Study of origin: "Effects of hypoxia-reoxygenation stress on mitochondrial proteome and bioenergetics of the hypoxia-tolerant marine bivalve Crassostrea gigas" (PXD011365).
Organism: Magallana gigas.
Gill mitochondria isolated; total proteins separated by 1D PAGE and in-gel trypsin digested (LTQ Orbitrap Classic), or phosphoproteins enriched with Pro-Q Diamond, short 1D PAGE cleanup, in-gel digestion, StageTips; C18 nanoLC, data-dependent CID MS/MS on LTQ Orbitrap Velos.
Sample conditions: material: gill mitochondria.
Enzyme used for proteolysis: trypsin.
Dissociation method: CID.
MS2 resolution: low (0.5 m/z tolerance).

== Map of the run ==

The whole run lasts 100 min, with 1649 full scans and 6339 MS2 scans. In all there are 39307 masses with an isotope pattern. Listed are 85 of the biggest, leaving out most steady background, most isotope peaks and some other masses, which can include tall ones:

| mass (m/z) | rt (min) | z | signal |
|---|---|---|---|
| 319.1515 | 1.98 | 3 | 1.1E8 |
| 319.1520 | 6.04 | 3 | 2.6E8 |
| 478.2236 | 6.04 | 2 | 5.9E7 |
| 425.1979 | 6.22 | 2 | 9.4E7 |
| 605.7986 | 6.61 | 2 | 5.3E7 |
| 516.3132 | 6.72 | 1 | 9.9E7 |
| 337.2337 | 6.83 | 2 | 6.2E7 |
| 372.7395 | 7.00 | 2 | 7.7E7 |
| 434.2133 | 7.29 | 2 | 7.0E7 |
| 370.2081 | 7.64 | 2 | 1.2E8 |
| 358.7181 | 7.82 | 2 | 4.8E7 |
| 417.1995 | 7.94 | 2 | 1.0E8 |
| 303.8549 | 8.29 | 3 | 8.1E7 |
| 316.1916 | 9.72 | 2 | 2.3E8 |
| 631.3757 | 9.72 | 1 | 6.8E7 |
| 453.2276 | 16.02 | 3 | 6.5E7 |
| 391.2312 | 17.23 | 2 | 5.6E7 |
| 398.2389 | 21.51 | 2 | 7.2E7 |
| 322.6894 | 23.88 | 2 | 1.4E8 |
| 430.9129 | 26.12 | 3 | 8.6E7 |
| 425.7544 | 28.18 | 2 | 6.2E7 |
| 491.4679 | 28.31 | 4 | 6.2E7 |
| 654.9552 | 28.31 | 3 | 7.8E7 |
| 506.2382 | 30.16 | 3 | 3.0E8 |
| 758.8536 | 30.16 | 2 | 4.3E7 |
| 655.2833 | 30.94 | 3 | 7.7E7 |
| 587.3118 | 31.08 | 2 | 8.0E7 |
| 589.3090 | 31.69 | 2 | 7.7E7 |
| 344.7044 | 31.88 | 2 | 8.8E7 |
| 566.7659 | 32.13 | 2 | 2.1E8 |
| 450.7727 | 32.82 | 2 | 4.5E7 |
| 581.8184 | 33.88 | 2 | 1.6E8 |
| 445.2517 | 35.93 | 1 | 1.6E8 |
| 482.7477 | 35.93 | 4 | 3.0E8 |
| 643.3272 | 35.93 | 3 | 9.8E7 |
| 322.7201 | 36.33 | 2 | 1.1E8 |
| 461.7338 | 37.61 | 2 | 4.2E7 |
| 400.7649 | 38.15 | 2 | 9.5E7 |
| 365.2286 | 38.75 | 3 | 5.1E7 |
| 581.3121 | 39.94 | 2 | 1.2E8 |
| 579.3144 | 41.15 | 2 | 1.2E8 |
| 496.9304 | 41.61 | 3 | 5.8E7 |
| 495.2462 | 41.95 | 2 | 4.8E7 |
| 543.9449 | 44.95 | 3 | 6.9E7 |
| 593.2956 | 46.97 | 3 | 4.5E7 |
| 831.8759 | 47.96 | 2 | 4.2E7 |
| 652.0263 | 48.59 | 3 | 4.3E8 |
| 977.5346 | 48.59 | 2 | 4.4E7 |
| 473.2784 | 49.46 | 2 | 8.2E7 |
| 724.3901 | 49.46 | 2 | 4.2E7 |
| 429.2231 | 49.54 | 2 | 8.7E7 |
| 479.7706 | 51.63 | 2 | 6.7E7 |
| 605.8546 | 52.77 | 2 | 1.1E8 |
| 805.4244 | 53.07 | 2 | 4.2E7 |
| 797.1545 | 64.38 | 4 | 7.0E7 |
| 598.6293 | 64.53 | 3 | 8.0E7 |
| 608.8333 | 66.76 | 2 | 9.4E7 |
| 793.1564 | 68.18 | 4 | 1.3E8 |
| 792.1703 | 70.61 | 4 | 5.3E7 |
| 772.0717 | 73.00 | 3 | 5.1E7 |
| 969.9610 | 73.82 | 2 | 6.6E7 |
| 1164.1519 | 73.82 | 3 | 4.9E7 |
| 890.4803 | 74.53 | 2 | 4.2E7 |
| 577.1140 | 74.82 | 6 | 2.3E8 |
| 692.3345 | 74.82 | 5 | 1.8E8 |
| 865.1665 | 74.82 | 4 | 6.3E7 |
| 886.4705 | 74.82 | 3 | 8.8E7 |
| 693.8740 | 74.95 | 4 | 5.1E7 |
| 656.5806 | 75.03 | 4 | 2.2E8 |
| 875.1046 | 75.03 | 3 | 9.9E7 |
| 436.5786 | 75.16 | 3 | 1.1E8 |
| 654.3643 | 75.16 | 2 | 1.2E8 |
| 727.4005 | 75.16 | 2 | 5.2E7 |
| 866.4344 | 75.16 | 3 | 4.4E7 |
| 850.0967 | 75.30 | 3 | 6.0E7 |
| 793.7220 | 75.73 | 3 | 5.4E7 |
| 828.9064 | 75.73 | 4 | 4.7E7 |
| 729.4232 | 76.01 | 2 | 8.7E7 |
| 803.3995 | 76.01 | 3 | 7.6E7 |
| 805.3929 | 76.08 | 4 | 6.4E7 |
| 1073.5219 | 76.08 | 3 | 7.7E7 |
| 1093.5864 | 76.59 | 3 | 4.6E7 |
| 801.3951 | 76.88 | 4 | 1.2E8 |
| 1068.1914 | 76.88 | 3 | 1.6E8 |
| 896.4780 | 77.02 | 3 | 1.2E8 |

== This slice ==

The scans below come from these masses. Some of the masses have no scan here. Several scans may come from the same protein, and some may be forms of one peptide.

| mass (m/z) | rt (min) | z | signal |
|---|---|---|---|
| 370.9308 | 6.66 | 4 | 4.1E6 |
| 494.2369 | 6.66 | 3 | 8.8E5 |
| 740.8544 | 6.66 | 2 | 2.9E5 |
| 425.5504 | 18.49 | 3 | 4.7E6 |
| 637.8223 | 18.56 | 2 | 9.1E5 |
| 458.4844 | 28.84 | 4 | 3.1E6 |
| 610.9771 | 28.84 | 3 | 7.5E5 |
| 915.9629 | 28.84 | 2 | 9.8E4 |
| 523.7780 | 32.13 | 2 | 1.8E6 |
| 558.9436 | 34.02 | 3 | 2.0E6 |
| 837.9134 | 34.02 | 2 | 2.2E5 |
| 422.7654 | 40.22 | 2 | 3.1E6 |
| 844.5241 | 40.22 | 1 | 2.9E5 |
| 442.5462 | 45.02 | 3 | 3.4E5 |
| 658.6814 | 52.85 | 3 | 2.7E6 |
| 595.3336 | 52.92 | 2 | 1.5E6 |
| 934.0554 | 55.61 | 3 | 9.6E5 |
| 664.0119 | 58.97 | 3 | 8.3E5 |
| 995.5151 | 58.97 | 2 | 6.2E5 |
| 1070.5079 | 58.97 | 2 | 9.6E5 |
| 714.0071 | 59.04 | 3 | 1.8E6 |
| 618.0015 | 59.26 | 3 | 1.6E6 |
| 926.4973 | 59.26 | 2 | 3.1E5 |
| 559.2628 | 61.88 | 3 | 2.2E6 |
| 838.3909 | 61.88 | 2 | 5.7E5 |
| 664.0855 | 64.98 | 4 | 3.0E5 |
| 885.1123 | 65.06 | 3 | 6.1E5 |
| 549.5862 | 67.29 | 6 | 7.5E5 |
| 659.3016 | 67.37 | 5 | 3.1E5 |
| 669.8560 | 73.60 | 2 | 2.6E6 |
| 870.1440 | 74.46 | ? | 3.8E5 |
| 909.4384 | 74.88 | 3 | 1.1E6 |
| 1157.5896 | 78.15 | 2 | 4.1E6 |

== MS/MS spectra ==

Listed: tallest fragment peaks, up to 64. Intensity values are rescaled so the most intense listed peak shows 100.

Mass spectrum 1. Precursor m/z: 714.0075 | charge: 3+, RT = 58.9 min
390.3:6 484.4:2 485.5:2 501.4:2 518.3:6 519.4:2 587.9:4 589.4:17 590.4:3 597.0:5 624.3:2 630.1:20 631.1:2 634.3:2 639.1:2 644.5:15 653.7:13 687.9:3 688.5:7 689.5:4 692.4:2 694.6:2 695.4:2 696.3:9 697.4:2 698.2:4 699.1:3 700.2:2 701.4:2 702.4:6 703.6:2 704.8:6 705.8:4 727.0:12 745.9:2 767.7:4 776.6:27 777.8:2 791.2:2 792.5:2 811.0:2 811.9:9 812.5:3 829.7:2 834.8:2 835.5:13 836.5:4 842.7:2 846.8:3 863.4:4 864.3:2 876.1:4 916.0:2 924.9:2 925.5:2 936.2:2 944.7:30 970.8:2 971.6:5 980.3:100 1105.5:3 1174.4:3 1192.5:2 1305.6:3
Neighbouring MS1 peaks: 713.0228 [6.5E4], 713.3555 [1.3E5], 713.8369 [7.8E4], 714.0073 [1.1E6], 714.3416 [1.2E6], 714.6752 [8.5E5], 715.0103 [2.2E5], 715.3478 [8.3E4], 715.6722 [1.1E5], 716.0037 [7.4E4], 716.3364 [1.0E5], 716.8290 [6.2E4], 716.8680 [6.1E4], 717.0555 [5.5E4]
Peak labels: 390.3 = y3, 518.3 = y4, 589.4 = y5, 688.5 = y6, 835.5 = y7, 792.5 = b8, 863.4 = b9, 1105.5 = b12, 597.0 = b13++, 1305.6 = b14, 653.7 = b14++, 727.0 = b15++, 776.6 = b16++, 876.1 = b18++, 944.7 = b19++, 980.3 = b20++, 587.9 = b13-H2O++, 644.5 = b14-H2O++, 811.9 = b17++ or y16++, 590.4 = y5 13C, 836.5 = y7 13C, 864.3 = b9 13C
Best hit: YQGGLDSAAGGQSLFVAQHAY (confidence 99%)

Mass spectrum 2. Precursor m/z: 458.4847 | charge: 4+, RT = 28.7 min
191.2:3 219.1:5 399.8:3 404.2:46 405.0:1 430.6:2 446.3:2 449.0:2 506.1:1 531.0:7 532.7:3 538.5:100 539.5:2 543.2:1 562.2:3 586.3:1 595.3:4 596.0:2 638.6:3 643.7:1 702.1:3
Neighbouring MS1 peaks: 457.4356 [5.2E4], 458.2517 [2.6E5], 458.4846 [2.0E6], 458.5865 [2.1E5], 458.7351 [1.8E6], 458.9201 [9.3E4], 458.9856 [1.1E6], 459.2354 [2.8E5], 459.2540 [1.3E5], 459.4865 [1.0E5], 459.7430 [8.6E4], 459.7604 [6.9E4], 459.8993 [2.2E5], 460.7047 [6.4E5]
Peak labels: 531.0 = y8++, 595.3 = y9++, 702.1 = y11++, 538.5 = y13+++, 562.2 = y14+++, 219.1 = b2, 191.2 = a2
Best hit: FAPINVENSEENRRR (confidence 99%)

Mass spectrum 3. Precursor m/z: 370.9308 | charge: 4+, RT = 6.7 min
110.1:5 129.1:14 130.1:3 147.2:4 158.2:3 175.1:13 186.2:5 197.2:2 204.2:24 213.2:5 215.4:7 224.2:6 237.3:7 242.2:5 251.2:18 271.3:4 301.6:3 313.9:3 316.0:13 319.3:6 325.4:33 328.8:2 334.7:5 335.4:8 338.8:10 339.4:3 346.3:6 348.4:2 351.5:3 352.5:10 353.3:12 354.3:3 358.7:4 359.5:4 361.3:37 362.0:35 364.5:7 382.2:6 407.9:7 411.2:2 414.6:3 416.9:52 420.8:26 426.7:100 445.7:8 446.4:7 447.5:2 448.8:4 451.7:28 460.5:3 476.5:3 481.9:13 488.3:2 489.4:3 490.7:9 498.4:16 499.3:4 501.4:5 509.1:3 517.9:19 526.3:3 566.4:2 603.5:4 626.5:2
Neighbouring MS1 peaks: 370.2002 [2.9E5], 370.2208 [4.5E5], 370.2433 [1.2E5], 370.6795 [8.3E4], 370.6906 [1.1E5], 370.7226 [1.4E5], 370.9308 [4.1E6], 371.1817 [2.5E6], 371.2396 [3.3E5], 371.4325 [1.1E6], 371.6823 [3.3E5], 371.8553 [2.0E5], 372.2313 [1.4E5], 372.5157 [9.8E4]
Peak labels: 147.2 = y1, 204.2 = y2, 319.3 = y3, 325.4 = y6++, 490.7 = y9++, 251.2 = b2, 501.4 = b4, 416.9 = b7++, 517.9 = b9++, 445.7 = b12+++, 129.1 = y1-H2O, 481.9 = y9-H2O++, 426.7 = y8++ or b11+++
Best hit: HLIHESDSDKDGK (confidence 99%)

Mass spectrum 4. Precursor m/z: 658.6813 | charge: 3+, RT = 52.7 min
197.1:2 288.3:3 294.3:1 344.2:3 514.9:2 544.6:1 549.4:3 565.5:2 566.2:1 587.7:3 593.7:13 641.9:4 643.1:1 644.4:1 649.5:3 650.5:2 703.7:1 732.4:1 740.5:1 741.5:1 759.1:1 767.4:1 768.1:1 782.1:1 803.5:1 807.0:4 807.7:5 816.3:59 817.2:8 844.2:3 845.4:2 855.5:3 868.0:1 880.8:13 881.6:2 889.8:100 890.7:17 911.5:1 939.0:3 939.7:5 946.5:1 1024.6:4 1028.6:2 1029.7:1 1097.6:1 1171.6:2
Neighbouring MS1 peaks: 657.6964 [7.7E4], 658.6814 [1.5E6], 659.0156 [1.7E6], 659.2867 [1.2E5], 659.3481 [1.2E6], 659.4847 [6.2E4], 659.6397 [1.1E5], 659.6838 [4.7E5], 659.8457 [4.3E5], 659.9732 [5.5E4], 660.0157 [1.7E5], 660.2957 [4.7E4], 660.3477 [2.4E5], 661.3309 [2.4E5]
Peak labels: 288.3 = y2, 1028.6 = y8, 514.9 = y8++, 816.3 = y13++, 889.8 = y14++, 593.7 = y14+++, 939.0 = y15++, 197.1 = b2, 344.2 = b3, 946.5 = b8, 1171.6 = b10, 844.2 = b14++, 807.0 = y13-H2O++, 880.8 = y14-H2O++ or y14-NH3++, 1029.7 = y8 13C
Best hit: PVFPQYLTPKQEEELR (confidence 99%)

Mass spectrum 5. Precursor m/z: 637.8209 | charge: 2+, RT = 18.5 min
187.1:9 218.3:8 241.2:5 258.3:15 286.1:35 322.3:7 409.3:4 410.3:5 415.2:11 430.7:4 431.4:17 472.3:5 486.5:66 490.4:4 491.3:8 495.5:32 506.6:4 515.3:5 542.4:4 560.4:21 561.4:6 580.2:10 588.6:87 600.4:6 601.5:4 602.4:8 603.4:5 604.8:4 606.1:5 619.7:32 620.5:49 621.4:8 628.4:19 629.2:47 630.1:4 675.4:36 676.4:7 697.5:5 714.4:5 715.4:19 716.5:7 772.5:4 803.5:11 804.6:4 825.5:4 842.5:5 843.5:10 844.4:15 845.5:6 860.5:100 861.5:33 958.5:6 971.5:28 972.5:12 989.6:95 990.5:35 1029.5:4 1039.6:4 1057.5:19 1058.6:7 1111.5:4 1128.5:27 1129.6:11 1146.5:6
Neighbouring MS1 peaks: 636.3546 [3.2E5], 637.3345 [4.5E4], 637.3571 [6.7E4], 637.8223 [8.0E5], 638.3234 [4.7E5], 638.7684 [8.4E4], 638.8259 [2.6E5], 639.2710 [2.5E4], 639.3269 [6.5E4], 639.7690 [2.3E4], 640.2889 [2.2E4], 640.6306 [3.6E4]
Peak labels: 218.3 = y2, 431.4 = y4, 560.4 = y5, 675.4 = y6, 803.5 = y7, 860.5 = y8, 989.6 = y9, 495.5 = y9++, 588.6 = y10++, 286.1 = b2, 415.2 = b3, 472.3 = b4, 600.4 = b5, 715.4 = b6, 844.4 = b7, 958.5 = b8, 1057.5 = b9, 1128.5 = b10, 542.4 = y5-H2O, 842.5 = y8-H2O, 843.5 = y8-NH3, 971.5 = y9-H2O, 697.5 = b6-H2O, 1039.6 = b9-H2O, 1111.5 = b10-NH3, 258.3 = a2, 629.2 = precursor-H2O++, 561.4 = y5 13C, 676.4 = y6 13C, 716.5 = b6 13C, 804.6 = y7 13C, 845.5 = b7 13C, 861.5 = y8 13C, 990.5 = y9 13C, 1058.6 = b9 13C, 1129.6 = b10 13C
Best hit: VWEGKDENVAK (confidence 99%)

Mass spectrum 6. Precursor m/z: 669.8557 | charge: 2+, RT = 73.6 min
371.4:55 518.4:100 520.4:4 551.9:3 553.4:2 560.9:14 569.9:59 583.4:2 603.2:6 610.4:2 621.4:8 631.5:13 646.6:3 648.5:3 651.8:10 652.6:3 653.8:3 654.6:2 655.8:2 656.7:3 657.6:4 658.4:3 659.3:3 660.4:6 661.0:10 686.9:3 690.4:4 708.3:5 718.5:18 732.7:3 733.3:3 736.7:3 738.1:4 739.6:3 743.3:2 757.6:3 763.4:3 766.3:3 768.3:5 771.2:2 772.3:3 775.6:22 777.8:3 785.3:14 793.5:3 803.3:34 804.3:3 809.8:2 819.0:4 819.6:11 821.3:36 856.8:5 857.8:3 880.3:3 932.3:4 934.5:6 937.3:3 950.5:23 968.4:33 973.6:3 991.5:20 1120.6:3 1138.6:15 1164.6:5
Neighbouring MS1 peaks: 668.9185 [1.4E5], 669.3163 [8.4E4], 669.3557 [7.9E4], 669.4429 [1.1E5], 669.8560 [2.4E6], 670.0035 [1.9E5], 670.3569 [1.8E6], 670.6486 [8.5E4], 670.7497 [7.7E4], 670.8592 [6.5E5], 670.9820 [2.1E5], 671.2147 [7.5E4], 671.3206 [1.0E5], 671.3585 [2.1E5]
Peak labels: 371.4 = y3, 518.4 = y4, 631.5 = y5, 718.5 = y6, 819.6 = y7, 934.5 = y8, 991.5 = y9, 1138.6 = y10, 569.9 = y10++, 520.4 = b5, 621.4 = b6, 708.3 = b7, 821.3 = b8, 968.4 = b9, 1164.6 = b11, 973.6 = y9-H2O, 1120.6 = y10-H2O, 560.9 = y10-H2O++, 603.2 = b6-H2O, 690.4 = b7-H2O, 803.3 = b8-H2O, 950.5 = b9-H2O, 661.0 = precursor-H2O++, 804.3 = b8-H2O 13C
Best hit: SLFGDTSIFPVR (confidence 99%)

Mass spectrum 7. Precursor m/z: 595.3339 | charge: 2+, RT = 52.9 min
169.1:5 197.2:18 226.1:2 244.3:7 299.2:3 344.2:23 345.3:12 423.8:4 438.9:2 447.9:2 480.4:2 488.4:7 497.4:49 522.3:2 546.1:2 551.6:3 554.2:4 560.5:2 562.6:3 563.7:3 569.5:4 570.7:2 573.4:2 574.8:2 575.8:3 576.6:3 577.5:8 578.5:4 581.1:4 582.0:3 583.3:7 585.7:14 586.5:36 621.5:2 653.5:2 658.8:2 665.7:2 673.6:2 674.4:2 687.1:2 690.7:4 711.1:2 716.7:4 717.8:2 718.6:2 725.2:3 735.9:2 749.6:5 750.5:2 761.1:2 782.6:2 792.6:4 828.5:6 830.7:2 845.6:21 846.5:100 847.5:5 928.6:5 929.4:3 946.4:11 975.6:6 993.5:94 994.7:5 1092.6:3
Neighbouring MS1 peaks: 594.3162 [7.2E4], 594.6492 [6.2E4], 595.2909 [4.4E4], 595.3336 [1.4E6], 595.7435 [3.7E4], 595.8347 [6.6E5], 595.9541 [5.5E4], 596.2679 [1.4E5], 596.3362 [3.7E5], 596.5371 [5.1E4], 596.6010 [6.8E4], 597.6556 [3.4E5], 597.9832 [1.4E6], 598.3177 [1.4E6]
Compared with scan 4, the neutral mass is about 784.37 Da lighter. Shared peaks include scan 4's b2, b3 and b8. Shifted by that mass, divided by the ion's charge: that scan's y8 to 244.3 (y2 here), y14++ to 497.4 (y8++ here).
Peak labels: 244.3 = y2, 621.5 = y5, 749.6 = y6, 846.5 = y7, 993.5 = y8, 497.4 = y8++, 1092.6 = y9, 197.2 = b2, 344.2 = b3, 569.5 = b5, 845.6 = b7, 946.4 = b8, 226.1 = y2-H2O, 975.6 = y8-H2O, 928.6 = b8-H2O, 169.1 = a2, 586.5 = precursor-H2O++, 750.5 = y6 13C, 847.5 = y7 13C, 994.7 = y8 13C
Best hit: PVFPQYLTPK (confidence 99%)

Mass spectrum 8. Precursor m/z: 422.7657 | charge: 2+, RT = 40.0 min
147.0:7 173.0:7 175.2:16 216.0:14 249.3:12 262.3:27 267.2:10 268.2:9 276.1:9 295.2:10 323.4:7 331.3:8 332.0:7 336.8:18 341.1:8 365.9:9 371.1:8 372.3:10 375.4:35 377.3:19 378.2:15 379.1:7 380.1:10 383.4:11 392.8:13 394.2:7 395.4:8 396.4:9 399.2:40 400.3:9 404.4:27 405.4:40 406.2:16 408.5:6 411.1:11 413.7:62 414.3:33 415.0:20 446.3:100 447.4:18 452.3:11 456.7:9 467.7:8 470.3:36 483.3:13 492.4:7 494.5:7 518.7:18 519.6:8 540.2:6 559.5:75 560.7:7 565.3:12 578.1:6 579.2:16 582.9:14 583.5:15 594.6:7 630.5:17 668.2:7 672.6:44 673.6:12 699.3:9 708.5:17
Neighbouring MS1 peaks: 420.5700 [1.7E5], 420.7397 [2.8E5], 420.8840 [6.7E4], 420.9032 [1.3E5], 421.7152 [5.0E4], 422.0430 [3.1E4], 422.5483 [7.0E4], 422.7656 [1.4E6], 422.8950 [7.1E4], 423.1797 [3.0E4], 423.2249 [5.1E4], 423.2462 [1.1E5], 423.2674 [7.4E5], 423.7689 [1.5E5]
Peak labels: 175.2 = y1, 262.3 = y2, 375.4 = y3, 446.3 = y4, 559.5 = y5, 672.6 = y6, 336.8 = y6++, 173.0 = b2, 399.2 = b4, 470.3 = b5, 583.5 = b6, 413.7 = precursor-H2O++, 400.3 = b4 13C, 447.4 = y4 13C, 560.7 = y5 13C, 673.6 = y6 13C
Best hit: ATILALSR (confidence 99%)

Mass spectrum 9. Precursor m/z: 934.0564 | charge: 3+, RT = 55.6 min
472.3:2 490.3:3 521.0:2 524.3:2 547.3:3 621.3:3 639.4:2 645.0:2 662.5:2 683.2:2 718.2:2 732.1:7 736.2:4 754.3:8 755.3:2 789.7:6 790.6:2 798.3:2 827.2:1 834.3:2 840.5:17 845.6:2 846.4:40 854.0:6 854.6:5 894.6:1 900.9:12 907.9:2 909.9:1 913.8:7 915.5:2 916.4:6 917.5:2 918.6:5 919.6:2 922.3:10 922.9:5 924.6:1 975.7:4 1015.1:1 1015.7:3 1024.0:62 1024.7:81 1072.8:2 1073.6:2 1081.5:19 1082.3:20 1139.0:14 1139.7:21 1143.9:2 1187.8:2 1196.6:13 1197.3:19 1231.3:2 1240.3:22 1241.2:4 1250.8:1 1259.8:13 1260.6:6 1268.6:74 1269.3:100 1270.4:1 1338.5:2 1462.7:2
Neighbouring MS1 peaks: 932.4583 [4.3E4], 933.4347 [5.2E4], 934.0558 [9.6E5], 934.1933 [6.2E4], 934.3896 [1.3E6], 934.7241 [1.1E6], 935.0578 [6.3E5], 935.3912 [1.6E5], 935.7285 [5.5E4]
Peak labels: 547.3 = y4, 1462.7 = y12, 732.1 = y12++, 789.7 = y13++, 854.0 = y14++, 918.6 = y15++, 975.7 = y16++, 1024.0 = y17++, 683.2 = y17+++, 1081.5 = y18++, 1139.0 = y19++, 1196.6 = y20++, 1240.3 = y21++, 1268.6 = y22++, 846.4 = y22+++, 900.9 = y23+++, 754.3 = b7, 621.3 = b6-H2O, 736.2 = b7-H2O, 915.5 = b17-H2O++, 840.5 = y22-H2O+++ or y22-NH3+++, 1259.8 = y22-H2O++ or y22-NH3++, 755.3 = b7 13C
Best hit: TYGSDDDPNEEDSSTFSYKDMIQR (confidence 99%)

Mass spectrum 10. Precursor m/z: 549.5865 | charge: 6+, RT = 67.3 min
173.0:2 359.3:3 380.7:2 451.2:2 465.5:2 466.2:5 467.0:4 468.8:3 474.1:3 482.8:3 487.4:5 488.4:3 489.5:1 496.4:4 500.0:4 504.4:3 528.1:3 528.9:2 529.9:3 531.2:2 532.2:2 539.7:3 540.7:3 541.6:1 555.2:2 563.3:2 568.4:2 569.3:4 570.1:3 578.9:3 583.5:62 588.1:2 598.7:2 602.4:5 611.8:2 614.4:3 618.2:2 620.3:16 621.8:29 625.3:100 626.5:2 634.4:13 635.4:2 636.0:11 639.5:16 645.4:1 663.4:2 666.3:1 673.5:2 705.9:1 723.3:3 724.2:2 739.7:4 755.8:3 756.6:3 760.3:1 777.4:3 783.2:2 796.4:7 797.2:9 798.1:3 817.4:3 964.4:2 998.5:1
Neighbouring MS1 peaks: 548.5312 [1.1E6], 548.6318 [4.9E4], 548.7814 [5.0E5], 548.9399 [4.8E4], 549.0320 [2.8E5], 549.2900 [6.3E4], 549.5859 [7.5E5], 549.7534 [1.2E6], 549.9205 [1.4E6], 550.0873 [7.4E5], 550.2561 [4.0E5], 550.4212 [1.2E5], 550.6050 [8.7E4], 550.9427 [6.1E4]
Peak labels: 620.3 = y15+++, 173.0 = b2, 531.2 = b5, 817.4 = b8
Best hit: TADKDNDGFLTKEEFADFLHPEEAEHMR (confidence 99%)

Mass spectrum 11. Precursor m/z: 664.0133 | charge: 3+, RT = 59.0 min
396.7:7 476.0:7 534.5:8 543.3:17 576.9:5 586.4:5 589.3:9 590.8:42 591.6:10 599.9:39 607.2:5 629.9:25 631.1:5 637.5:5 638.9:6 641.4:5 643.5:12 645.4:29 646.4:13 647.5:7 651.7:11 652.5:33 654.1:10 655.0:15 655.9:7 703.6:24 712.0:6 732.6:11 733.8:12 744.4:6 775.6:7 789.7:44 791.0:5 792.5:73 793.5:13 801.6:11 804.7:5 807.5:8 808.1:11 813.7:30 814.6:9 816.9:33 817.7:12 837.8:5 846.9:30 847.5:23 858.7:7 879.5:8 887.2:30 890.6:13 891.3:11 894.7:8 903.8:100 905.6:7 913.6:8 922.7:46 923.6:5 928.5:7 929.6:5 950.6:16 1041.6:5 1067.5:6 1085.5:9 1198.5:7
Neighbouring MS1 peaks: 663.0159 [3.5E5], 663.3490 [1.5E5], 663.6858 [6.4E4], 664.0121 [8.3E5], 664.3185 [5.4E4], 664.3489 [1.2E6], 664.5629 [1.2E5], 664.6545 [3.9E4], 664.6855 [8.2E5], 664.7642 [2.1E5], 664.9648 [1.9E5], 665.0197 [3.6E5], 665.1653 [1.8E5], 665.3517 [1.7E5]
Peak labels: 645.4 = y6, 792.5 = y7, 905.6 = y8, 589.3 = y11++, 638.9 = y12++, 643.5 = b7, 813.7 = b9, 1085.5 = b12, 543.3 = b12++, 599.9 = b13++, 887.2 = b18++, 922.7 = b19++, 629.9 = y12-H2O++, 801.6 = y16-H2O++, 590.8 = b13-H2O++, 913.6 = b19-H2O++, 646.4 = y6 13C, 793.5 = y7 13C, 814.6 = b9 13C
Best hit: IGAETGNAVGNTLFGEQIAK (confidence 90%)

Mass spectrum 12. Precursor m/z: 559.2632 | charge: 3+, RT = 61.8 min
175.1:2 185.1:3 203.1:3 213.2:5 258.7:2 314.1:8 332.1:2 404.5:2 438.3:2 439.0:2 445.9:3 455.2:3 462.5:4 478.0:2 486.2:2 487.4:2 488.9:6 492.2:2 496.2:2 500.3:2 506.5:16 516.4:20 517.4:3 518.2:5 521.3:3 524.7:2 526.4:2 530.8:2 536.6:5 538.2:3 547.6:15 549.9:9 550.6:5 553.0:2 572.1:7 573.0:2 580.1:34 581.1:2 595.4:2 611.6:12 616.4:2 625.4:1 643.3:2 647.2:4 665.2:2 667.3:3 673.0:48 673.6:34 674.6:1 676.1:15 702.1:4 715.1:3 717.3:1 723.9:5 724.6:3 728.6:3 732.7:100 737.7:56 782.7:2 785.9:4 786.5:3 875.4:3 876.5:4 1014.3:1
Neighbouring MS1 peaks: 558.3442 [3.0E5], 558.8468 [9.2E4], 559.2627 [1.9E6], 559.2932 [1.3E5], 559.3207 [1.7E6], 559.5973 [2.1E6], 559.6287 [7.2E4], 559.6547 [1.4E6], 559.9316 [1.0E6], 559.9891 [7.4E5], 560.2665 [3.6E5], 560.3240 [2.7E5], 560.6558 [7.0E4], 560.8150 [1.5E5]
Peak labels: 516.4 = y5, 506.5 = y9++, 580.1 = y10++, 673.0 = y11++, 737.7 = y12++, 203.1 = b2, 332.1 = b3, 518.2 = b4, 185.1 = b2-H2O, 314.1 = b3-H2O, 500.3 = b4-H2O, 647.2 = b5-H2O, 175.1 = a2, 517.4 = y5 13C
Best hit: DSEWFGFYKPGQSK (confidence 99%)

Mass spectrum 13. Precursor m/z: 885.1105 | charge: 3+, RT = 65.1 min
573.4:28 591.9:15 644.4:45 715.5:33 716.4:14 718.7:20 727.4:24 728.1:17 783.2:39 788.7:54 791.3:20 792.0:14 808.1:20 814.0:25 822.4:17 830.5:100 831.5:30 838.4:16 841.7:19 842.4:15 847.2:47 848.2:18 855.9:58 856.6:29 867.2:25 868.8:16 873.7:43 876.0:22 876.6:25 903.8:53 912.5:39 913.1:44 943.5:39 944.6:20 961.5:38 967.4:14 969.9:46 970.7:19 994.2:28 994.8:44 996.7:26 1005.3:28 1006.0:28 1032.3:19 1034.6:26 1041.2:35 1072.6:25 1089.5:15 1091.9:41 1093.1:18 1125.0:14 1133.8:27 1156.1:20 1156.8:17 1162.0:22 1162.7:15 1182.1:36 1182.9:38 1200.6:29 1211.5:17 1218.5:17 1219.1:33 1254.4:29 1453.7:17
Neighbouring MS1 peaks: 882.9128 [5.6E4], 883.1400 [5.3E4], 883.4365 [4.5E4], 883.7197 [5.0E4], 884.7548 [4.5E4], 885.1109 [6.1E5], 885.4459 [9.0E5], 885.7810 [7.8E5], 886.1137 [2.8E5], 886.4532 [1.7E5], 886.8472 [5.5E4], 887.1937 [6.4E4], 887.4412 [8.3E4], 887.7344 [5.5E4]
Peak labels: 573.4 = y6, 644.4 = y7, 715.5 = y8, 830.5 = y9, 943.5 = y10, 1072.6 = y11, 1200.6 = y12, 783.2 = y15++, 847.2 = y16++, 903.8 = y17++, 1034.6 = y19++, 1091.9 = y20++, 1156.1 = y21++, 814.0 = y22+++, 1089.5 = b9, 1453.7 = b12, 727.4 = b12++, 791.3 = b13++, 855.9 = b14++, 912.5 = b15++, 969.9 = b16++, 1041.2 = b18++, 1133.8 = b20++, 1162.0 = b21++, 1254.4 = b23++, 996.7 = b17-H2O++, 716.4 = y8 13C, 831.5 = y9 13C, 944.6 = y10 13C
Best hit: LTQENFDLQHQVQELDAANAGLAK (confidence 99%)

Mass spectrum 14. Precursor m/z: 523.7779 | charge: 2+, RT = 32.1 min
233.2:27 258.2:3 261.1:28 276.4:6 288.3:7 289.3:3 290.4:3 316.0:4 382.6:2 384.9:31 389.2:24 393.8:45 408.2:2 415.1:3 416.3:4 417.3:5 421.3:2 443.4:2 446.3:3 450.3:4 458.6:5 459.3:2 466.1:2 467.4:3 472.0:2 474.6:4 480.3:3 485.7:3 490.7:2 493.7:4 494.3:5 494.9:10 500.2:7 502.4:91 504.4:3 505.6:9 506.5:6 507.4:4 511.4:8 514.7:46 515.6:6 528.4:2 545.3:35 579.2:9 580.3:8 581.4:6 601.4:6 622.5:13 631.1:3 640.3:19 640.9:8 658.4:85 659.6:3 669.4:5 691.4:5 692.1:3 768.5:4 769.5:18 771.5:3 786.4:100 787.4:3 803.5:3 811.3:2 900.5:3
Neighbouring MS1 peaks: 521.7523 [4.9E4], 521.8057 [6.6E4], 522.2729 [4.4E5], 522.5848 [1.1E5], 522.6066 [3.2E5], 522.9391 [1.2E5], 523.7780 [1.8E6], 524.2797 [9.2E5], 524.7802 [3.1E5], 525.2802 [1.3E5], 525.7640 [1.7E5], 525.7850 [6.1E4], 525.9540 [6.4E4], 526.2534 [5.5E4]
Peak labels: 502.4 = y4, 601.4 = y5, 658.4 = y6, 786.4 = y7, 393.8 = y7++, 261.1 = b2, 389.2 = b3, 446.3 = b4, 545.3 = b5, 771.5 = b7, 900.5 = b8, 258.2 = y2-H2O, 640.3 = y6-H2O, 768.5 = y7-H2O, 769.5 = y7-NH3, 384.9 = y7-H2O++, 528.4 = b5-NH3, 233.2 = a2, 514.7 = precursor-H2O++, 659.6 = y6 13C, 787.4 = y7 13C
Best hit: FIQGVPEEK (confidence 99%)

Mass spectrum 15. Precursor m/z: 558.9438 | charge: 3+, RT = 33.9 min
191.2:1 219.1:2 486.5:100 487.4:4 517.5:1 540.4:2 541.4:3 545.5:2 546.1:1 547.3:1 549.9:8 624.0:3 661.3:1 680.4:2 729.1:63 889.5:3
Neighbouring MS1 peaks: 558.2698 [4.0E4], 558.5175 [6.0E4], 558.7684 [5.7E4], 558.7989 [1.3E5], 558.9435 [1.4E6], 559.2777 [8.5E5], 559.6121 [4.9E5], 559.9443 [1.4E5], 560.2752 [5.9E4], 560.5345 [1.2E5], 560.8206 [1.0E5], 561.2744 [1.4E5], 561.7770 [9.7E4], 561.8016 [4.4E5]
Peak labels: 624.0 = y10++, 729.1 = y12++, 219.1 = b2, 486.5 = y12+++ or b9++
Best hit: FAPINVENSEENRR (confidence 90%)

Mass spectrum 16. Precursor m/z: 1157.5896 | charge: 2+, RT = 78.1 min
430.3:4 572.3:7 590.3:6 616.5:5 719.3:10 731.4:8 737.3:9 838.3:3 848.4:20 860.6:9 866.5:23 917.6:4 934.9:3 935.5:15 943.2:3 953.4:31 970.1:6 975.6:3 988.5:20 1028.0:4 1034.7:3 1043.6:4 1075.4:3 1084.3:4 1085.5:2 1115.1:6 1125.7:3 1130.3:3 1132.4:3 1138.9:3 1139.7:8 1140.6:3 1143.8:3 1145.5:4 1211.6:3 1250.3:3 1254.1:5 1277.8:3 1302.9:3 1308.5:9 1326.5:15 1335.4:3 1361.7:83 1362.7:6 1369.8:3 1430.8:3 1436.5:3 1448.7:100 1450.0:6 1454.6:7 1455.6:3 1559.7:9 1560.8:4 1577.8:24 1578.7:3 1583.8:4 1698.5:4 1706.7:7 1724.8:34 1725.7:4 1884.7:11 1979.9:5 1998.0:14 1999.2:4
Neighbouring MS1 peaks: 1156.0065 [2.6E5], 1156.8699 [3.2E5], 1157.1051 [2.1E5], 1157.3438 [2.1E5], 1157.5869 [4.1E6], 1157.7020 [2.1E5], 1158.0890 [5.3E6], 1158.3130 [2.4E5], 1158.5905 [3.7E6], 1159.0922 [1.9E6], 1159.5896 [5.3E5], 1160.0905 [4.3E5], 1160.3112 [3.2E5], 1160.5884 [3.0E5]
Peak labels: 430.3 = y4, 616.5 = y5, 731.4 = y6, 860.6 = y7, 988.5 = y8, 1361.7 = y11, 1448.7 = y12, 1577.8 = y13, 1724.8 = y14, 970.1 = y16++, 1043.6 = y17++, 590.3 = b5, 737.3 = b6, 866.5 = b7, 953.4 = b8, 1326.5 = b11, 1454.6 = b12, 1583.8 = b13, 1884.7 = b15, 1998.0 = b16, 1430.8 = y12-H2O, 1559.7 = y13-H2O, 1706.7 = y14-H2O, 572.3 = b5-H2O, 719.3 = b6-H2O, 848.4 = b7-H2O, 935.5 = b8-H2O, 1145.5 = b10-H2O, 1308.5 = b11-H2O, 1979.9 = b16-H2O, 838.3 = a7, 1362.7 = y11 13C, 1455.6 = b12 13C, 1578.7 = y13 13C, 1725.7 = y14 13C
Best hit: DLFTLFESPLYQEDWLGLK (confidence 99%)

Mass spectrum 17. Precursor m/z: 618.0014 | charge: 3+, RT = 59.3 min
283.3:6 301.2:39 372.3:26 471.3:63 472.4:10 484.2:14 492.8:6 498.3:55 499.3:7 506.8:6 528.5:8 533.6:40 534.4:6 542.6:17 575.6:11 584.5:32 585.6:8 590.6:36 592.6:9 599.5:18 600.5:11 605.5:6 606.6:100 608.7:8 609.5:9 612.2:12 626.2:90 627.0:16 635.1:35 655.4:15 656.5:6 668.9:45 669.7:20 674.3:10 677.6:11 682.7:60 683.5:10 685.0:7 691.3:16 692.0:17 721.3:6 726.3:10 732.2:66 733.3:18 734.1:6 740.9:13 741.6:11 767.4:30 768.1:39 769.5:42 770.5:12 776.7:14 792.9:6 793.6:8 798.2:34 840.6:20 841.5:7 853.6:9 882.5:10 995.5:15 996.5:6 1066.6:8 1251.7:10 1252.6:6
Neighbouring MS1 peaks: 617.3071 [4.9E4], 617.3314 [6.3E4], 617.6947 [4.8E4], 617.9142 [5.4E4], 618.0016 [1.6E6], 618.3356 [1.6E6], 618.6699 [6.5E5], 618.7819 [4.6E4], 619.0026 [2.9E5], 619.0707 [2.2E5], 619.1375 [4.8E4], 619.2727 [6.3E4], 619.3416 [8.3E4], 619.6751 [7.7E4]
Peak labels: 301.2 = y3, 372.3 = y4, 471.3 = y5, 584.5 = y6, 655.4 = y7, 769.5 = y8, 840.6 = y9, 668.9 = y13++, 798.2 = y15++, 575.6 = y16+++, 506.8 = b8++, 542.6 = b9++, 599.5 = b10++, 635.1 = b11++, 691.3 = b12++, 740.9 = b13++, 776.7 = b14++, 283.3 = y3-H2O, 882.5 = b7-NH3, 995.5 = b8-NH3, 1066.6 = b9-NH3, 1251.7 = b11-NH3, 767.4 = b6-H2O or b14-H2O++, 853.6 = b16++ or y16-H2O++, 472.4 = y5 13C, 585.6 = y6 13C, 656.5 = y7 13C, 770.5 = y8 13C, 841.5 = y9 13C, 996.5 = b8-NH3 13C, 1252.6 = b11-NH3 13C
Best hit: QEEELRNIANAIVAPGK (confidence 99%)

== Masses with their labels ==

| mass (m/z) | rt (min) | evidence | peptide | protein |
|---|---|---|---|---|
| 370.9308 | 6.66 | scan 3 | HLIHESDSDKDGK | Reticulocalbin-3 (K1PH89) |
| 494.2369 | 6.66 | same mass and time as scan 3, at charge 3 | HLIHESDSDKDGK | Reticulocalbin-3 (K1PH89) |
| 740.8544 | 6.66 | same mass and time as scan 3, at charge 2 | HLIHESDSDKDGK | Reticulocalbin-3 (K1PH89) |
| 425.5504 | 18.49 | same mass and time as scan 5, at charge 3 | VWEGKDENVAK | Fructose-bisphosphate aldolase (A0A8W8MNV7) |
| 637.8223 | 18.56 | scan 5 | VWEGKDENVAK | Fructose-bisphosphate aldolase (A0A8W8MNV7) |
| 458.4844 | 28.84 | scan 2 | FAPINVENSEENRRR | Fructose-bisphosphate aldolase (A0A8W8MNV7) |
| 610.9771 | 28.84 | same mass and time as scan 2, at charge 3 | FAPINVENSEENRRR | Fructose-bisphosphate aldolase (A0A8W8MNV7) |
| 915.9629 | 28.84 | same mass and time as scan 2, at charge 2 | FAPINVENSEENRRR | Fructose-bisphosphate aldolase (A0A8W8MNV7) |
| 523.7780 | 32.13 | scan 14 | FIQGVPEEK | FAD dependent oxidoreductase domain-containing protein (A0A8W8KB29) |
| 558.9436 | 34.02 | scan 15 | FAPINVENSEENRR | Fructose-bisphosphate aldolase (A0A8W8MNV7) |
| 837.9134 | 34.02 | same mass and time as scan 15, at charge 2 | FAPINVENSEENRR | Fructose-bisphosphate aldolase (A0A8W8MNV7) |
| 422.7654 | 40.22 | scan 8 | ATILALSR | Fructose-bisphosphate aldolase (A0A8W8MNV7) |
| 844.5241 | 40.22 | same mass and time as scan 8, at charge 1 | ATILALSR | Fructose-bisphosphate aldolase (A0A8W8MNV7) |
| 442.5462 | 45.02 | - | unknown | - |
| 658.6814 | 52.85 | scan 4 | PVFPQYLTPKQEEELR | Fructose-bisphosphate aldolase (A0A8W8MNV7) |
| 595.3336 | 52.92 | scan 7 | PVFPQYLTPK | Fructose-bisphosphate aldolase (A0A8W8MNV7) |
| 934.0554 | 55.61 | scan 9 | TYGSDDDPNEEDSSTFSYKDMIQR | Reticulocalbin-3 (K1PH89) |
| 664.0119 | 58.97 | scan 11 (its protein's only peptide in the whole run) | IGAETGNAVGNTLFGEQIAK | Prostaglandin reductase 1 (A0A8W8LMN5) (rests on one peptide) |
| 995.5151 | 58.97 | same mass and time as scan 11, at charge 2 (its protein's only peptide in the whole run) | IGAETGNAVGNTLFGEQIAK | Prostaglandin reductase 1 (A0A8W8LMN5) (rests on one peptide) |
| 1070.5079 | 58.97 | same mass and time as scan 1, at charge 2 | YQGGLDSAAGGQSLFVAQHAY | Fructose-bisphosphate aldolase (A0A8W8MNV7) |
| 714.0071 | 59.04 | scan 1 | YQGGLDSAAGGQSLFVAQHAY | Fructose-bisphosphate aldolase (A0A8W8MNV7) |
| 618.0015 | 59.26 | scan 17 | QEEELRNIANAIVAPGK | Fructose-bisphosphate aldolase (A0A8W8MNV7) |
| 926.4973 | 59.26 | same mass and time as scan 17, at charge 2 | QEEELRNIANAIVAPGK | Fructose-bisphosphate aldolase (A0A8W8MNV7) |
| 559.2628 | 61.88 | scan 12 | DSEWFGFYKPGQSK | Palmitoyl-protein thioesterase 1 (A0A8W8JR52) |
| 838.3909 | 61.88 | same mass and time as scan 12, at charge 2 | DSEWFGFYKPGQSK | Palmitoyl-protein thioesterase 1 (A0A8W8JR52) |
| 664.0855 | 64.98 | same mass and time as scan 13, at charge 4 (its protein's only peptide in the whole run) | LTQENFDLQHQVQELDAANAGLAK | Paramyosin (K1QTC1) (rests on one peptide) |
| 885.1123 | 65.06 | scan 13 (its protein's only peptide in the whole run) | LTQENFDLQHQVQELDAANAGLAK | Paramyosin (K1QTC1) (rests on one peptide) |
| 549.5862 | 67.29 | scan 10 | TADKDNDGFLTKEEFADFLHPEEAEHMR | Reticulocalbin-3 (K1PH89) |
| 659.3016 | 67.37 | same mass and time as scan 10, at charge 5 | TADKDNDGFLTKEEFADFLHPEEAEHMR | Reticulocalbin-3 (K1PH89) |
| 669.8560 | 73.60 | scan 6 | SLFGDTSIFPVR | FAD dependent oxidoreductase domain-containing protein (A0A8W8KB29) |
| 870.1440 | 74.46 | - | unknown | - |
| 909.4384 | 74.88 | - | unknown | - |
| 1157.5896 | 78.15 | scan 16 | DLFTLFESPLYQEDWLGLK | Palmitoyl-protein thioesterase 1 (A0A8W8JR52) |

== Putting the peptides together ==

- Scans 1, 2, 4, 5, 7, 8, 15 and 17: 8 peptides of Fructose-bisphosphate aldolase (A0A8W8MNV7, Magallana gigas). These scans cover residues 89-115, 131-145, 339-346, 400-410 and 430-450 of its 450 residues.
- Scans 3, 9 and 10: 3 peptides of Reticulocalbin-3 (CGI_10008850, K1PH89, Magallana gigas). These scans cover residues 149-172, 179-206 and 363-375 of its 406 residues.
- Scans 6 and 14: 2 peptides of FAD dependent oxidoreductase domain-containing protein (A0A8W8KB29, Magallana gigas). These scans cover residues 55-63 and 189-200 of its 359 residues.
- Scans 12 and 16: 2 peptides of Palmitoyl-protein thioesterase 1 (A0A8W8JR52, Magallana gigas). These scans cover residues 229-261 of its 297 residues.